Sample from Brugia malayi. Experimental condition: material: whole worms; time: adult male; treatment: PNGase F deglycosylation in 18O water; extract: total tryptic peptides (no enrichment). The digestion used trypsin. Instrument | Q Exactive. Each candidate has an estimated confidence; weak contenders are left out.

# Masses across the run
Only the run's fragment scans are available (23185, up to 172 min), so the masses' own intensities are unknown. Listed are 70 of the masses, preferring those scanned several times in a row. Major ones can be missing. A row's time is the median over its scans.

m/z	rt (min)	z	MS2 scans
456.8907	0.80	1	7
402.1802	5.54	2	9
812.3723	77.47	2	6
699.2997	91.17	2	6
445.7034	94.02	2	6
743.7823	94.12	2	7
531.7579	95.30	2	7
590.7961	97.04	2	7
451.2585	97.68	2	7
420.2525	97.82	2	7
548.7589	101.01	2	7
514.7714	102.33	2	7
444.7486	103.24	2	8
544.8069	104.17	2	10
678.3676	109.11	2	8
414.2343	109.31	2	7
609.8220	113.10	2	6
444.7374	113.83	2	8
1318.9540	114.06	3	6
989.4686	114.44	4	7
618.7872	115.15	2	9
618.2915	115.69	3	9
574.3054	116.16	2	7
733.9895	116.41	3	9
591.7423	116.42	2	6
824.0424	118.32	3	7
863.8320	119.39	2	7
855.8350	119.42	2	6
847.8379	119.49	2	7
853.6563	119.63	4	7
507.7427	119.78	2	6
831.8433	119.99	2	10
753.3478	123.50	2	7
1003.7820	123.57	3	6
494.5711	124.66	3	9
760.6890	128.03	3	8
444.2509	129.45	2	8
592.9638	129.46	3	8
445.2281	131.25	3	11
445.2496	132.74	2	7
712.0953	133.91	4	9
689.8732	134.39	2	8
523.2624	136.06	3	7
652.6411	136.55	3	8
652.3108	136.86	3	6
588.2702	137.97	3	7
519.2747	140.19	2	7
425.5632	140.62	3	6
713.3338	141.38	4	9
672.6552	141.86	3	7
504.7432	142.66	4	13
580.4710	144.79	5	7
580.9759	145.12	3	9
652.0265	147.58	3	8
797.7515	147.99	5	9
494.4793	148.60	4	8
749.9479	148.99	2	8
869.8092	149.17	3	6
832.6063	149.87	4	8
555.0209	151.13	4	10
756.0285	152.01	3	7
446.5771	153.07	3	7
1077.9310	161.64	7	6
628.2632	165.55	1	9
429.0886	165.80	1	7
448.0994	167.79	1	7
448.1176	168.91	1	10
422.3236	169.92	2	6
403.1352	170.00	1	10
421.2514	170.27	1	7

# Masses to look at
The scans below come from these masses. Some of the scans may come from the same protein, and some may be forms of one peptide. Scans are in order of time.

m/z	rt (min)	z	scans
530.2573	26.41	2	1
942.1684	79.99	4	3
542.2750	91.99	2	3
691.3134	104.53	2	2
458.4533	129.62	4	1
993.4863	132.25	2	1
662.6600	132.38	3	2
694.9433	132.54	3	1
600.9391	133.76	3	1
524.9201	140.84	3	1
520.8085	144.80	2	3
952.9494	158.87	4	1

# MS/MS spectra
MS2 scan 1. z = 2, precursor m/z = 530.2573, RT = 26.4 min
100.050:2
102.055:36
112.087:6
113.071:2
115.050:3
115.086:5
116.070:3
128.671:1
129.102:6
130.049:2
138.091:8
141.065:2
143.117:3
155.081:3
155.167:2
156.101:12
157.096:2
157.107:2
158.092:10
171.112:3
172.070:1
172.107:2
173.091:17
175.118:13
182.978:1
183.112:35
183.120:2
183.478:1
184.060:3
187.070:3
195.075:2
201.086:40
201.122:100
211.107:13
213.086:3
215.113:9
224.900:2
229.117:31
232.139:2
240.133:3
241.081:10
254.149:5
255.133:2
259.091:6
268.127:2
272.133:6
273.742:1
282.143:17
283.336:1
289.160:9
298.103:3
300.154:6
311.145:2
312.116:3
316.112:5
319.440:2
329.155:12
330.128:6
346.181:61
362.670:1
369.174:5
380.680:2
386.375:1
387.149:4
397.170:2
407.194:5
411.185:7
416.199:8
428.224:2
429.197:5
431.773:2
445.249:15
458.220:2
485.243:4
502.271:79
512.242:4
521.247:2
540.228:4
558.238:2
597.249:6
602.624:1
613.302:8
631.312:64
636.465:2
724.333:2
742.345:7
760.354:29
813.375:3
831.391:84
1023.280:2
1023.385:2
Proposed sequence: EVAEEGVGGGR
Match probability: 99%
Protein: 60S ribosomal protein L13 (bma-rpl-13, A0A1S0T0D4)
Peak assignments:
* 201.122 = a2
* 831.391 = y9
* 502.271 = y6
* 631.312 = y7
* 346.181 = y4
* 201.086 = internal-AE
* 102.055 = a1
* 229.117 = b2
* 760.354 = y8
* 282.143 = b3-H2O
* 173.091 = internal-AE-CO
* 445.249 = y5
* 211.107 = b2-H2O
* 175.118 = y1
* 329.155 = y4-NH3
* 158.092 = y1-NH3
* 241.081 = internal-EE-H2O
* 289.160 = y3
* 215.113 = y2-NH3
* 416.199 = y9++
* 613.302 = y7-H2O
* 411.185 = b4-H2O
* 742.345 = y8-H2O
* 259.091 = internal-EE
* 330.128 = internal-AEE
* 272.133 = y3-NH3
* 300.154 = b3
* 129.102 = internal-GV-CO
* 597.249 = b6-H2O
* 112.087 = imm R-NH3
* 316.112 = internal-EEG
* 407.194 = y9-H2O++
* 429.197 = b4
* 485.243 = y6-NH3
* 540.228 = b5-H2O
* 387.149 = internal-AEEG
* 115.050 = internal-GG
* 187.070 = internal-EG
* 298.103 = internal-EEG-H2O
* 813.375 = y9-H2O
* 143.117 = internal-VA-CO
* 171.112 = internal-VA
* 312.116 = internal-AEE-H2O
* 232.139 = y2
* 380.680 = y8++
* 157.096 = internal-GV
* 558.238 = b5
* 428.224 = y5-NH3
* 521.247 = precursor-H2O++
* 157.107 = y1-H2O
* 172.070 = internal-GGG

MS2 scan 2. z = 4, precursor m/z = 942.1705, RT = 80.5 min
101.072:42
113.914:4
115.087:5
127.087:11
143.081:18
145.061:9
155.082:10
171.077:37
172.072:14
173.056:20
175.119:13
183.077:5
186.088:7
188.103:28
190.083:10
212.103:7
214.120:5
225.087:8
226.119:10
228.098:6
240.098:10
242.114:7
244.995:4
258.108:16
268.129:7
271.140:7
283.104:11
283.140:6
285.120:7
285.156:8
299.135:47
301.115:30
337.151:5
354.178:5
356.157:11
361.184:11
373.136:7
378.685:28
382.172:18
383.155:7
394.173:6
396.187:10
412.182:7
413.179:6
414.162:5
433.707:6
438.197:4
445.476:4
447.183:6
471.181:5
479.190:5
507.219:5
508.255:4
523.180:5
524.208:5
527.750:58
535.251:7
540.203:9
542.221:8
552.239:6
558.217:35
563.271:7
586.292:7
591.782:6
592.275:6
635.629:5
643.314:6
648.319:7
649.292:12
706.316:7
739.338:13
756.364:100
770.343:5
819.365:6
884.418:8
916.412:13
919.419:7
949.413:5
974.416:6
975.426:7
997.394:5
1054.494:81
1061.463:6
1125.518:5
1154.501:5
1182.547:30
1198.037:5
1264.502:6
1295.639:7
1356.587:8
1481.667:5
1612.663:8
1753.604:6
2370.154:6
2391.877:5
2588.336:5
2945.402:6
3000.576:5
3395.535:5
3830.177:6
Proposed sequence: no reliable match

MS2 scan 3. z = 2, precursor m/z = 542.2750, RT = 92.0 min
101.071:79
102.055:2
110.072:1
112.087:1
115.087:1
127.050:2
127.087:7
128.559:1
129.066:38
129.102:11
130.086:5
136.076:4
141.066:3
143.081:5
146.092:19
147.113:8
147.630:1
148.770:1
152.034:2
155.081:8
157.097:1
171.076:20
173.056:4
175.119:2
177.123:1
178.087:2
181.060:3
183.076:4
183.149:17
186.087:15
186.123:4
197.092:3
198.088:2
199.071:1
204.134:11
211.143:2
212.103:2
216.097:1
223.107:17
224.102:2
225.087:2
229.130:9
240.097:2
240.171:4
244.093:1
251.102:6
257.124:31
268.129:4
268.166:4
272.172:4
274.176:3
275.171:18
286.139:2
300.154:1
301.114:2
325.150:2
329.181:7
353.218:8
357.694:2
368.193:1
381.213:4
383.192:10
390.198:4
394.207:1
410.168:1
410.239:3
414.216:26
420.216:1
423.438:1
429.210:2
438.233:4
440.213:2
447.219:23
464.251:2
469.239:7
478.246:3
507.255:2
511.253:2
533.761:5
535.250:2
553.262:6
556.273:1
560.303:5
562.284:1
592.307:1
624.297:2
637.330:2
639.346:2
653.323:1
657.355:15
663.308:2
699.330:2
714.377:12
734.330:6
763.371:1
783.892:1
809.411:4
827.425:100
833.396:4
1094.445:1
Proposed sequence: not identified

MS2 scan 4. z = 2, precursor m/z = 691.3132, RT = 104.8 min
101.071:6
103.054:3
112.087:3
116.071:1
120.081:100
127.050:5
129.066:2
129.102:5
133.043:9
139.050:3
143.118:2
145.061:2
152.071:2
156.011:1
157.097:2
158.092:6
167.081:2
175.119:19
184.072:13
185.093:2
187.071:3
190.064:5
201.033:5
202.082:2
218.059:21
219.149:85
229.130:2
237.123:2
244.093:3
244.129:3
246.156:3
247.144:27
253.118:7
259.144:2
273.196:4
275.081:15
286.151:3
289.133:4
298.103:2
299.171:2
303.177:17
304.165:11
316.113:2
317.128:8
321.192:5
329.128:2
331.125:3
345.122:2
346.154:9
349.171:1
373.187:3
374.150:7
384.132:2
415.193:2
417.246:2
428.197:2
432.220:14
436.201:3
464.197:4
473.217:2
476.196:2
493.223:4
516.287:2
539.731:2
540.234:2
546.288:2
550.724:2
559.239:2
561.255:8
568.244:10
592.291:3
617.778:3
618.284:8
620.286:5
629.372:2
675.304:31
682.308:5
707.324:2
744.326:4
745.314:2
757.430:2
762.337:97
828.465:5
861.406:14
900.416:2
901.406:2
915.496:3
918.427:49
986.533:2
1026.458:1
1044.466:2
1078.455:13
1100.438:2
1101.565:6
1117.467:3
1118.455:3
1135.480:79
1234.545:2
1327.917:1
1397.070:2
Proposed sequence: FVGC(cam)GVSGGEEGAR
Match probability: 99%
Protein: 6-phosphogluconate dehydrogenase, decarboxylating (Bm13964, A0A1I9G2L1)
Peak assignments:
* 120.081 = imm F
* 762.337 = y8
* 219.149 = a2
* 1135.480 = y12
* 918.427 = y10
* 675.304 = y7
* 247.144 = b2
* 218.059 = internal-GC(cam)
* 175.119 = y1
* 303.177 = y3
* 275.081 = internal-GC(cam)G
* 861.406 = y9
* 432.220 = y4
* 184.072 = internal-SGG-H2O
* 1078.455 = y11
* 304.165 = b3
* 568.244 = y12++
* 133.043 = imm C(cam)
* 618.284 = y6
* 317.128 = internal-VGC(cam)
* 374.150 = internal-VGC(cam)G
* 101.071 = internal-GA-CO
* 158.092 = y1-NH3
* 682.308 = precursor-H2O++
* 127.050 = internal-SG-H2O
* 190.064 = internal-GC(cam)-CO
* 620.286 = b6
* 129.102 = internal-VG-CO
* 464.197 = b4
* 744.326 = y8-H2O
* 187.071 = internal-GE
* 592.291 = a6
* 1117.467 = y12-H2O
* 331.125 = internal-SGGE
* 244.093 = internal-GGE
* 1118.455 = b12-H2O
* 246.156 = y2
* 436.201 = a4
* 112.087 = imm R-NH3
* 617.778 = y13++
* 244.129 = internal-GVS
* 745.314 = y8-NH3
* 316.113 = internal-GEE
* 202.082 = internal-SGG
* 157.097 = internal-VG
* 901.406 = y10-NH3
* 900.416 = y10-H2O
* 298.103 = internal-GEE-H2O
* 415.193 = y4-NH3
* 129.066 = internal-GA
* 559.239 = y12-H2O++
* 707.324 = b7
* 540.234 = y11++ isotope
* 539.731 = y11++
* 145.061 = internal-SG
* 1234.545 = y13

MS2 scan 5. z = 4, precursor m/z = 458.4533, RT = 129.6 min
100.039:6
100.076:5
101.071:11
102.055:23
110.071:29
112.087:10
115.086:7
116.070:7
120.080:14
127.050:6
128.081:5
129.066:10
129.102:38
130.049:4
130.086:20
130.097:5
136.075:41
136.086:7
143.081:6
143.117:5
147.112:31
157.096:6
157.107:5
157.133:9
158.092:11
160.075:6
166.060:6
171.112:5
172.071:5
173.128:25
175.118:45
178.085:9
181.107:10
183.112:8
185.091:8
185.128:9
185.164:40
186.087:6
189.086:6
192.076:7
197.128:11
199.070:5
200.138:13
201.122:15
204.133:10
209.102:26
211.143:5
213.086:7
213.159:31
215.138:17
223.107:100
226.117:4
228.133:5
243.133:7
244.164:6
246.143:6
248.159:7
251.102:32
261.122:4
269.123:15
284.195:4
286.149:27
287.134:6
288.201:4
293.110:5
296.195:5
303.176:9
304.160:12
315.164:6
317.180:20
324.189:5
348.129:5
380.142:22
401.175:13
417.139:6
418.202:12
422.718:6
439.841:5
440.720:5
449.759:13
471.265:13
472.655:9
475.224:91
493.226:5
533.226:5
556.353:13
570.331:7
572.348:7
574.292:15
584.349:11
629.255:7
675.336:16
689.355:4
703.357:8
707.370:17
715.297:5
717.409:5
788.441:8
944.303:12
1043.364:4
Proposed sequence: unknown

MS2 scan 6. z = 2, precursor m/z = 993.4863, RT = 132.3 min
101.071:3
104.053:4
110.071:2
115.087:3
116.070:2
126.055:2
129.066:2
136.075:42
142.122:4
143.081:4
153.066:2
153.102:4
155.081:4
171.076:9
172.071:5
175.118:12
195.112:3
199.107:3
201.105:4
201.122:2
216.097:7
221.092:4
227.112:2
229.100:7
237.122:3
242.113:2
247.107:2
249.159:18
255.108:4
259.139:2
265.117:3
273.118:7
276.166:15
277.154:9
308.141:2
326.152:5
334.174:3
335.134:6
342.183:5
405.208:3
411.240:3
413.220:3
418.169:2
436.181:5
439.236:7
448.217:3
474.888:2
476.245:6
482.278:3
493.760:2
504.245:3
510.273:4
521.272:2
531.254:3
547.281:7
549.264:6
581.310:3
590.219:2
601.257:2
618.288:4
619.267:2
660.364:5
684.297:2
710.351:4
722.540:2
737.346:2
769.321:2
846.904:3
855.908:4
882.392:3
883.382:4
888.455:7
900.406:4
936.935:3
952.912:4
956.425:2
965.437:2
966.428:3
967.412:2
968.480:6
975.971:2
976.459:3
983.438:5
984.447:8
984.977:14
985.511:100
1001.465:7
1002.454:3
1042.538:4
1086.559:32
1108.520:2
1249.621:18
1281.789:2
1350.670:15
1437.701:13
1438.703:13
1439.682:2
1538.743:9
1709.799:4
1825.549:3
Proposed sequence: IYGNTSTYTPPMLAAETR
Match probability: 99%
Protein: Uncharacterized protein (Bm7614, A0A4E9F2F3)
Peak assignments:
* 985.511 = y9
* 136.075 = imm Y
* 1086.559 = y10
* 1249.621 = y11
* 249.159 = a2
* 276.166 = y2
* 1350.670 = y12
* 984.977 = precursor-NH3++
* 1438.703 = y13 isotope
* 1437.701 = y13
* 175.118 = y1
* 1538.743 = y14
* 277.154 = b2
* 229.100 = internal-PM
* 273.118 = internal-GNT
* 888.455 = y8
* 547.281 = y5
* 216.097 = internal-NT
* 439.236 = internal-PPML
* 476.245 = y4
* 968.480 = y9-NH3
* 549.264 = b5
* 335.134 = internal-YGN
* 342.183 = internal-PML
* 983.438 = b9-H2O
* 326.152 = internal-PPM
* 436.181 = internal-YGNT
* 660.364 = y6
* 172.071 = internal-GN
* 201.105 = internal-PM-CO
* 1709.799 = y16
* 255.108 = internal-GNT-H2O
* 618.288 = b6-H2O
* 710.351 = y13-H2O++
* 104.053 = imm M
* 143.081 = internal-AA
* 221.092 = internal-YG
* 510.273 = internal-PPMLA
* 883.382 = b8-NH3
* 900.406 = b8
* 448.217 = b4
* 199.107 = internal-TP
* 237.122 = internal-TY-CO
* 195.112 = internal-PP
* 334.174 = b3
* 581.310 = internal-PPMLAA
* 531.254 = b5-H2O
* 882.392 = b8-H2O
* 413.220 = internal-PMLA
* 405.208 = y3
* 115.087 = internal-AA-CO
* 265.117 = internal-TY
* 936.935 = y17++
* 737.346 = b7
* 1439.682 = b13
* 521.272 = a5
* 247.107 = internal-TY-H2O
* 619.267 = b6-NH3

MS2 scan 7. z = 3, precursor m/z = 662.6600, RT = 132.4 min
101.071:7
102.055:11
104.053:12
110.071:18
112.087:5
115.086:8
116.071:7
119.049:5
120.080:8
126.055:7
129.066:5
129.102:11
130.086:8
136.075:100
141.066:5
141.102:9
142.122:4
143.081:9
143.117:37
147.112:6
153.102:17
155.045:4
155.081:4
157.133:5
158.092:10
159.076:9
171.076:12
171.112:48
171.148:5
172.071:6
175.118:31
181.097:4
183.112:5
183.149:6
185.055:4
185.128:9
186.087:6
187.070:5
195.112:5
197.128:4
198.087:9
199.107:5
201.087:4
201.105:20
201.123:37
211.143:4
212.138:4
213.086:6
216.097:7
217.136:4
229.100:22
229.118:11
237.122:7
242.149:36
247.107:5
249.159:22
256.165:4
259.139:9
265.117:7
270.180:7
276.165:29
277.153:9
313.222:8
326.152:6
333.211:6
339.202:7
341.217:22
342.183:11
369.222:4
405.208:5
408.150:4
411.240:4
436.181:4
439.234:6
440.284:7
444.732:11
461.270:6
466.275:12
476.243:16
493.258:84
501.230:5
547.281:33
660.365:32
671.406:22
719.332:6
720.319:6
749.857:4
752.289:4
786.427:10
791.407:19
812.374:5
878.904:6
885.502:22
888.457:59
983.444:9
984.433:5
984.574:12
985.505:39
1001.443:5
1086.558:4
Same neutral mass as scan 6, at another charge and at about the same time. Shared peaks include scan 6's y2, y3, y4, y5, y6, y8, y9 and y10.
Proposed sequence: IYGNTSTYTPPMLAAETR
Match probability: 99%
Protein: Uncharacterized protein (Bm7614, A0A4E9F2F3)
Peak assignments:
* 136.075 = imm Y
* 493.258 = y9++
* 888.457 = y8
* 171.112 = internal-TP-CO
* 985.505 = y9
* 547.281 = y5
* 660.365 = y6
* 175.118 = y1
* 276.165 = y2
* 229.100 = internal-PM
* 249.159 = a2
* 201.105 = internal-PM-CO
* 791.407 = y7
* 476.243 = y4
* 104.053 = imm M
* 102.055 = imm E
* 342.183 = internal-PML
* 444.732 = y8++
* 158.092 = y1-NH3
* 983.444 = b9-H2O
* 277.153 = b2
* 143.081 = internal-AA
* 198.087 = internal-NT-H2O
* 185.128 = internal-LA
* 115.086 = internal-AA-CO
* 216.097 = internal-NT
* 237.122 = internal-TY-CO
* 265.117 = internal-TY
* 326.152 = internal-PPM
* 172.071 = internal-GN
* 719.332 = b7-H2O
* 439.234 = internal-PPML
* 720.319 = b7-NH3
* 195.112 = internal-PP
* 199.107 = internal-TP
* 405.208 = y3
* 157.133 = internal-LA-CO
* 112.087 = imm R-NH3
* 247.107 = internal-TY-H2O
* 984.433 = b9-NH3
* 436.181 = internal-YGNT
* 256.165 = internal-LAA
* 1086.558 = y10
* 201.087 = internal-AE
* 181.097 = internal-TP-H2O

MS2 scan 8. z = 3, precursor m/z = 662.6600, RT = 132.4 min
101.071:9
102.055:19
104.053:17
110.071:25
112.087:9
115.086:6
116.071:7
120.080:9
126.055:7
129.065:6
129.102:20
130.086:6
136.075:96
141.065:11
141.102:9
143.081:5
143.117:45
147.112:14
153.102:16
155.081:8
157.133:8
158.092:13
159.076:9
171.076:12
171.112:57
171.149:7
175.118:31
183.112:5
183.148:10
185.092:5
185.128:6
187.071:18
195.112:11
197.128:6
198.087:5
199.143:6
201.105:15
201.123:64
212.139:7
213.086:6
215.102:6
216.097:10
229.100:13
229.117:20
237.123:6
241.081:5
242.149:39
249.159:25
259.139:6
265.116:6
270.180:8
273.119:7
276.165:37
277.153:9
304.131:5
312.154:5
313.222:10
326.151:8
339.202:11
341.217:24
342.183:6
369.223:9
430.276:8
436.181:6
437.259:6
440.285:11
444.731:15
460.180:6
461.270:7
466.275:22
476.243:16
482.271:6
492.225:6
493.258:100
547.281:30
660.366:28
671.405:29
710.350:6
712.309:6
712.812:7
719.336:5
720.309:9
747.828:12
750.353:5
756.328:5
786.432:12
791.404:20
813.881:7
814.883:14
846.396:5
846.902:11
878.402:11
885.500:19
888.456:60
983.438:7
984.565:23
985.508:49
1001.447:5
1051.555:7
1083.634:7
Same precursor as scan 7 and at about the same time. Shared peaks include that scan's y4, y5, y6, y7, y8, y8++, y9 and y9++.
Proposed sequence: IYGNTSTYTPPMLAAETR
Match probability: 99%
Protein: Uncharacterized protein (Bm7614, A0A4E9F2F3)
Peak assignments:
* 493.258 = y9++
* 136.075 = imm Y
* 888.456 = y8
* 985.508 = y9
* 276.165 = y2
* 175.118 = y1
* 547.281 = y5
* 660.366 = y6
* 249.159 = a2
* 791.404 = y7
* 102.055 = imm E
* 104.053 = imm M
* 476.243 = y4
* 444.731 = y8++
* 158.092 = y1-NH3
* 846.902 = y16-NH3++
* 277.153 = b2
* 112.087 = imm R-NH3
* 720.309 = b7-NH3
* 326.151 = internal-PPM
* 273.119 = internal-GNT
* 983.438 = b9-H2O
* 436.181 = internal-YGNT
* 710.350 = y13-H2O++
* 342.183 = internal-PML
* 259.139 = b2-H2O
* 1001.447 = b9
* 846.396 = y16-H2O++
* 719.336 = b7-H2O

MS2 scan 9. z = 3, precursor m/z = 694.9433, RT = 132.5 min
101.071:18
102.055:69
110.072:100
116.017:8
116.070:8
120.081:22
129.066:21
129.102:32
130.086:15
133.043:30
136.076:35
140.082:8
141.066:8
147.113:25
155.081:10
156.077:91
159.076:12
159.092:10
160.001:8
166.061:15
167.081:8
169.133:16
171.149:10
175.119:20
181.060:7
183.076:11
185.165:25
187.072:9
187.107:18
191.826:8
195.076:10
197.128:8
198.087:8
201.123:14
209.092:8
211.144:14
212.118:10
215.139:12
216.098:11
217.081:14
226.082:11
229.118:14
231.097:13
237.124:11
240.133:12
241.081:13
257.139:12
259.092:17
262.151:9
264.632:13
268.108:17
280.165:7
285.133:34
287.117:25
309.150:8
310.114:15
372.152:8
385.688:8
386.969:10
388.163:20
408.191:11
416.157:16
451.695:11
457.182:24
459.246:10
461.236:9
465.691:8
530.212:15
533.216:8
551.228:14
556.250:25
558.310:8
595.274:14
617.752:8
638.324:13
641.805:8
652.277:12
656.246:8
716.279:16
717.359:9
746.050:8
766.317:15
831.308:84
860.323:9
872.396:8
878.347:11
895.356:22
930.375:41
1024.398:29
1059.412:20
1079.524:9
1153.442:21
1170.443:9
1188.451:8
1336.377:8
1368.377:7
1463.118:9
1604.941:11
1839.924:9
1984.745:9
Proposed sequence: FHGDVC(cam)DVEEENTYTMH
Match probability: 99%
Protein: type I protein arginine methyltransferase (bma-prmt-1, A0A0H5RZE2)
Peak assignments:
* 110.072 = imm H
* 156.077 = y1
* 831.308 = b7
* 102.055 = imm E
* 930.375 = b8
* 136.076 = imm Y
* 285.133 = b2
* 133.043 = imm C(cam)
* 1024.398 = y8
* 556.250 = b5
* 287.117 = y2
* 457.182 = b4
* 120.081 = imm F
* 895.356 = y7
* 1153.442 = y9
* 1059.412 = b9
* 388.163 = y3
* 259.092 = internal-EE
* 416.157 = b7++
* 716.279 = b6
* 766.317 = y6
* 530.212 = b9++
* 310.114 = internal-HGD
* 229.118 = internal-VE
* 551.228 = y4
* 201.123 = internal-VE-CO
* 231.097 = internal-EE-CO
* 241.081 = internal-EE-H2O
* 652.277 = y5
* 257.139 = a2
* 216.098 = internal-NT
* 1170.443 = b10-H2O
* 617.752 = y10-H2O++
* 465.691 = b8++
* 1188.451 = b10
* 198.087 = internal-NT-H2O
* 533.216 = y4-H2O

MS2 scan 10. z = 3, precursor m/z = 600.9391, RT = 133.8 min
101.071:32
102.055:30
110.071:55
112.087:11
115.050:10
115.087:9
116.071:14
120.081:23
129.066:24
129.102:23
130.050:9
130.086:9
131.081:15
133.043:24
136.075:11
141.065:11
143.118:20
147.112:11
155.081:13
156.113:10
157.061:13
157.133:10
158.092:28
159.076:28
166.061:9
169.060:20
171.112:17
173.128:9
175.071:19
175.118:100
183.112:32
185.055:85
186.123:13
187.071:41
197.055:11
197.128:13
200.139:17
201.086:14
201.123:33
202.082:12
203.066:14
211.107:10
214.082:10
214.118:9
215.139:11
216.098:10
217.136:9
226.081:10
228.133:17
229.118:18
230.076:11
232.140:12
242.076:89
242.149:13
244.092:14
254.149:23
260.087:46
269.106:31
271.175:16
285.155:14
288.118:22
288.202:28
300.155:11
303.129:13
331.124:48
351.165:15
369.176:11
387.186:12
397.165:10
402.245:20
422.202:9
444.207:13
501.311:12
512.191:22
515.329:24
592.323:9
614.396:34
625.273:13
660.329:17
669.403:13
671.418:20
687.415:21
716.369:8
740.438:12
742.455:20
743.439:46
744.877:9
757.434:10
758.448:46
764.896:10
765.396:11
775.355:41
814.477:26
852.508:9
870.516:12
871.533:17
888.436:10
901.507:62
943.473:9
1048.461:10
Proposed sequence: MHQDIQC(cam)IDNEELR
Match probability: 99%
Protein: BTB domain-containing protein (Bm3650, A0A7I4KHL0)
Peak assignments:
* 175.118 = y1
* 110.071 = imm H
* 775.355 = y6
* 101.071 = imm Q
* 269.106 = b2
* 102.055 = imm E
* 158.092 = y1-NH3
* 288.202 = y2
* 133.043 = imm C(cam)
* 512.191 = b4
* 660.329 = y5
* 271.175 = y2-NH3
* 625.273 = b5
* 112.087 = imm R-NH3
* 888.436 = y7
* 397.165 = b3
* 1048.461 = y8
Likely co-fragmented peptide: EGISAEVINLR, charge 2, m/z 600.83; its peaks: b2 187.071, b3 300.155, b4 387.186, y3 402.245, y4 515.329, y5 614.396, y6 743.439, y7 814.477, y8 901.507

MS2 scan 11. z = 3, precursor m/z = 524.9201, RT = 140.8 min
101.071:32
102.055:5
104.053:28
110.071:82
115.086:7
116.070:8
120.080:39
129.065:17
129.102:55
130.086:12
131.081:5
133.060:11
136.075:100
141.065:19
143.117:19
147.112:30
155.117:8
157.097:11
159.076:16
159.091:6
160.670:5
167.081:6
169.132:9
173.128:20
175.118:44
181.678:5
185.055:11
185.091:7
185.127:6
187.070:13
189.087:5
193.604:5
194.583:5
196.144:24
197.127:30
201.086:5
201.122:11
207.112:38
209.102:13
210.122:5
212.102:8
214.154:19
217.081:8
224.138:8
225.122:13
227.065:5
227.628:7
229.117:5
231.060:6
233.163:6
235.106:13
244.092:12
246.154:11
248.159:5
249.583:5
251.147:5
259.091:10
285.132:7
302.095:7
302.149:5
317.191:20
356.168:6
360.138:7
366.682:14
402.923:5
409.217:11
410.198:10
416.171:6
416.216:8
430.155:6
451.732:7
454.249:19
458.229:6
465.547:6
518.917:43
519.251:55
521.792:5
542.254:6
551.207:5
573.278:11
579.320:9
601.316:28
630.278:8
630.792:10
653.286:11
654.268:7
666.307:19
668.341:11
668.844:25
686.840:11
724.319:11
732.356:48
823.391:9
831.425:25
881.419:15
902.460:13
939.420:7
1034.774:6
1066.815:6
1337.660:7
Proposed sequence: QLADDQAVMFHAAR
Match probability: 90%
Protein: BMA-UBXN-4, isoform a (bma-ubxn-1, A0A0K0JAQ5)
Peak assignments:
* 110.071 = imm H
* 519.251 = precursor-NH3+++
* 732.356 = y6
* 175.118 = y1
* 518.917 = precursor-H2O+++
* 120.080 = imm F
* 101.071 = a1
* 601.316 = y5
* 104.053 = imm M
* 831.425 = y7
* 317.191 = y3
* 454.249 = y4
* 214.154 = a2
* 666.307 = y12++
* 159.076 = internal-AD-CO
* 366.682 = y6++
* 902.460 = y8
* 225.122 = b2-NH3
* 209.102 = internal-HA
* 187.070 = internal-AD
* 244.092 = internal-DQ
* 724.319 = b7-H2O
* 246.154 = y2
* 573.278 = y10++
* 653.286 = b6-H2O
* 630.792 = y11++
* 410.198 = b4-H2O
* 823.391 = b8-H2O
* 416.216 = y7++
* 224.138 = b2-H2O
* 227.628 = y4++
* 285.132 = internal-FH
* 302.095 = internal-ADD
* 451.732 = y8++
* 654.268 = b6-NH3
* 416.171 = internal-MFH
* 231.060 = internal-DD
* 430.155 = internal-ADDQ
* 356.168 = internal-FHA
* 185.127 = internal-LA
* 302.149 = internal-AVM

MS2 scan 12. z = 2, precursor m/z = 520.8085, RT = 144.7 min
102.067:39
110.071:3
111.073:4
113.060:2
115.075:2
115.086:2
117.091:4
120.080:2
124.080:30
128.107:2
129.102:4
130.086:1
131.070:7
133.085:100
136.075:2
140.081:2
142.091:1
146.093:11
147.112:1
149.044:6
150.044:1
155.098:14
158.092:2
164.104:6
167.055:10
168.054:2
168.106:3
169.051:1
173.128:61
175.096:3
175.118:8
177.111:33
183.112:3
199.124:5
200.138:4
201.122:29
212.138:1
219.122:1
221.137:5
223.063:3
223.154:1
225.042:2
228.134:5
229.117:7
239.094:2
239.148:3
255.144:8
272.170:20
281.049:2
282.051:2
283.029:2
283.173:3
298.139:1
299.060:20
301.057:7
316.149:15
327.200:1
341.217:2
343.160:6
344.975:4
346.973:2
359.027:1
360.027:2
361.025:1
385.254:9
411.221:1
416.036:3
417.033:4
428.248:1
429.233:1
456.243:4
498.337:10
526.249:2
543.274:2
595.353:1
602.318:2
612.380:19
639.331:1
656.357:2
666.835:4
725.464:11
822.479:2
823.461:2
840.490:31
Proposed sequence: SLDLNLIPR
Match probability: 99%
Protein: Uncharacterized protein (Bm7614, A0A4E9F2F3)
Peak assignments:
* 173.128 = a2
* 840.490 = y7
* 201.122 = b2
* 272.170 = y2
* 612.380 = y5
* 316.149 = b3
* 725.464 = y6
* 498.337 = y4
* 385.254 = y3
* 255.144 = y2-NH3
* 175.118 = y1
* 343.160 = internal-DLN
* 456.243 = internal-LDLN
* 183.112 = b2-H2O
* 526.249 = b5-NH3
* 656.357 = b6
* 543.274 = b5
* 822.479 = y7-H2O
* 823.461 = y7-NH3
* 158.092 = y1-NH3
* 341.217 = internal-LNL
* 429.233 = b4
* 595.353 = y5-NH3
* 411.221 = b4-H2O
* 639.331 = b6-NH3
* 298.139 = b3-H2O

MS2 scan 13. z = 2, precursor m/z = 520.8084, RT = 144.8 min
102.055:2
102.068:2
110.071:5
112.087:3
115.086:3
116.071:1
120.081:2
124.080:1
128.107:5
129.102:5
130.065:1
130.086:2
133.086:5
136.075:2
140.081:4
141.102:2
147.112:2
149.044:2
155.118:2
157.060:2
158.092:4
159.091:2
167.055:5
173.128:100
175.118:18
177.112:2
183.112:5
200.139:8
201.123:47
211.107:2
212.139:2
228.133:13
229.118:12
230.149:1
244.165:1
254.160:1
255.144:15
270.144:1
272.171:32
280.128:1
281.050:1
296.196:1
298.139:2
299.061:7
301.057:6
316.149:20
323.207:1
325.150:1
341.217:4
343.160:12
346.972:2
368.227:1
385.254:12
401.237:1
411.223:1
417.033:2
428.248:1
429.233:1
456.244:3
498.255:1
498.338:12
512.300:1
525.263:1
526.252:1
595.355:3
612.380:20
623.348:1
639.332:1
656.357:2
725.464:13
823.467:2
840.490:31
The same precursor as scan 12 and at about the same time. The peaks in common include scan 12's b6, y1, y2, y3, y4, y5, y6 and y7.
Proposed sequence: SLDLNLIPR
Match probability: 99%
Protein: Uncharacterized protein (Bm7614, A0A4E9F2F3)
Peak assignments:
* 173.128 = a2
* 201.123 = b2
* 272.171 = y2
* 840.490 = y7
* 316.149 = b3
* 612.380 = y5
* 175.118 = y1
* 255.144 = y2-NH3
* 725.464 = y6
* 228.133 = internal-LN
* 343.160 = internal-DLN
* 229.118 = internal-LD
* 385.254 = y3
* 498.338 = y4
* 200.139 = internal-LN-CO
* 183.112 = b2-H2O
* 158.092 = y1-NH3
* 341.217 = internal-LNL
* 456.244 = internal-LDLN
* 595.355 = y5-NH3
* 112.087 = imm R-NH3
* 823.467 = y7-NH3
* 656.357 = b6
* 298.139 = b3-H2O
* 411.223 = b4-H2O
* 401.237 = a4
* 368.227 = y3-NH3
* 526.252 = b5-NH3
* 429.233 = b4
* 254.160 = y2-H2O
* 525.263 = b5-H2O
* 639.332 = b6-NH3

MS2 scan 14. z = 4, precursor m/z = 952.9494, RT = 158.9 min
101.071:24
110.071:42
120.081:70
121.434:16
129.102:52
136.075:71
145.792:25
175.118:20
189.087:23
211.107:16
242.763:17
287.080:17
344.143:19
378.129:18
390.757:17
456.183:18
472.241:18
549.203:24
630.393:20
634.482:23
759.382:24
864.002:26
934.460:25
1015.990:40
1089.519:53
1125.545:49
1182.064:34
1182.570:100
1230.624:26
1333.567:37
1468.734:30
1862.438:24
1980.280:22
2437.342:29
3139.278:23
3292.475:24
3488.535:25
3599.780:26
Proposed sequence: TSVKDEVSQDDEINAFYNGEVTHIDENETQLLR
Match probability: 90%
Protein: Elongation factor Ts, mitochondrial (Bm1_50845, A8QE76)
Peak assignments:
* 136.075 = imm Y
* 120.081 = imm F
* 1089.519 = b10
* 110.071 = imm H
* 1015.990 = y17++
* 1333.567 = b12
* 1182.064 = y20++
* 1468.734 = y12
* 1230.624 = y10
* 934.460 = y16++
* 101.071 = imm Q
* 759.382 = b7
* 189.087 = b2
* 175.118 = y1
* 630.393 = y5
* 344.143 = internal-DEV
* 472.241 = internal-VKDE

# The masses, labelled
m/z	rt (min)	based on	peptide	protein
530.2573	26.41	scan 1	EVAEEGVGGGR	bma-rpl-13
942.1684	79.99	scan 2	no label	-
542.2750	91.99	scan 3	no label	-
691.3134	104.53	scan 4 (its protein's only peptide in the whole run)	FVGC(cam)GVSGGEEGAR	6-phosphogluconate dehydrogenase, decarboxylating (A0A1I9G2L1) (rests on one peptide)
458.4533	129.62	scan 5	no label	-
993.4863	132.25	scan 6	IYGNTSTYTPPMLAAETR	Uncharacterized protein (A0A4E9F2F3)
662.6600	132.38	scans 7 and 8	IYGNTSTYTPPMLAAETR	Uncharacterized protein (A0A4E9F2F3)
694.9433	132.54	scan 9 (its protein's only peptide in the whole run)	FHGDVC(cam)DVEEENTYTMH	bma-prmt-1 (rests on one peptide)
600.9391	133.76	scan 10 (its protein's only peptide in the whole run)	MHQDIQC(cam)IDNEELR	BTB domain-containing protein (A0A7I4KHL0) (rests on one peptide)
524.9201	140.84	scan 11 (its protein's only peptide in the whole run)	QLADDQAVMFHAAR	bma-ubxn-1 (rests on one peptide)
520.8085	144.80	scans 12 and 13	SLDLNLIPR	Uncharacterized protein (A0A4E9F2F3)
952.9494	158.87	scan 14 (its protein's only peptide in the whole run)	TSVKDEVSQDDEINAFYNGEVTHIDENETQLLR	Bm1_50845 (rests on one peptide)

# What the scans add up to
- Scans 6, 7, 8, 12 and 13: 2 peptides of Uncharacterized protein (Bm7614, A0A4E9F2F3). These scans cover residues 10-18 and 129-146 of its 223 residues.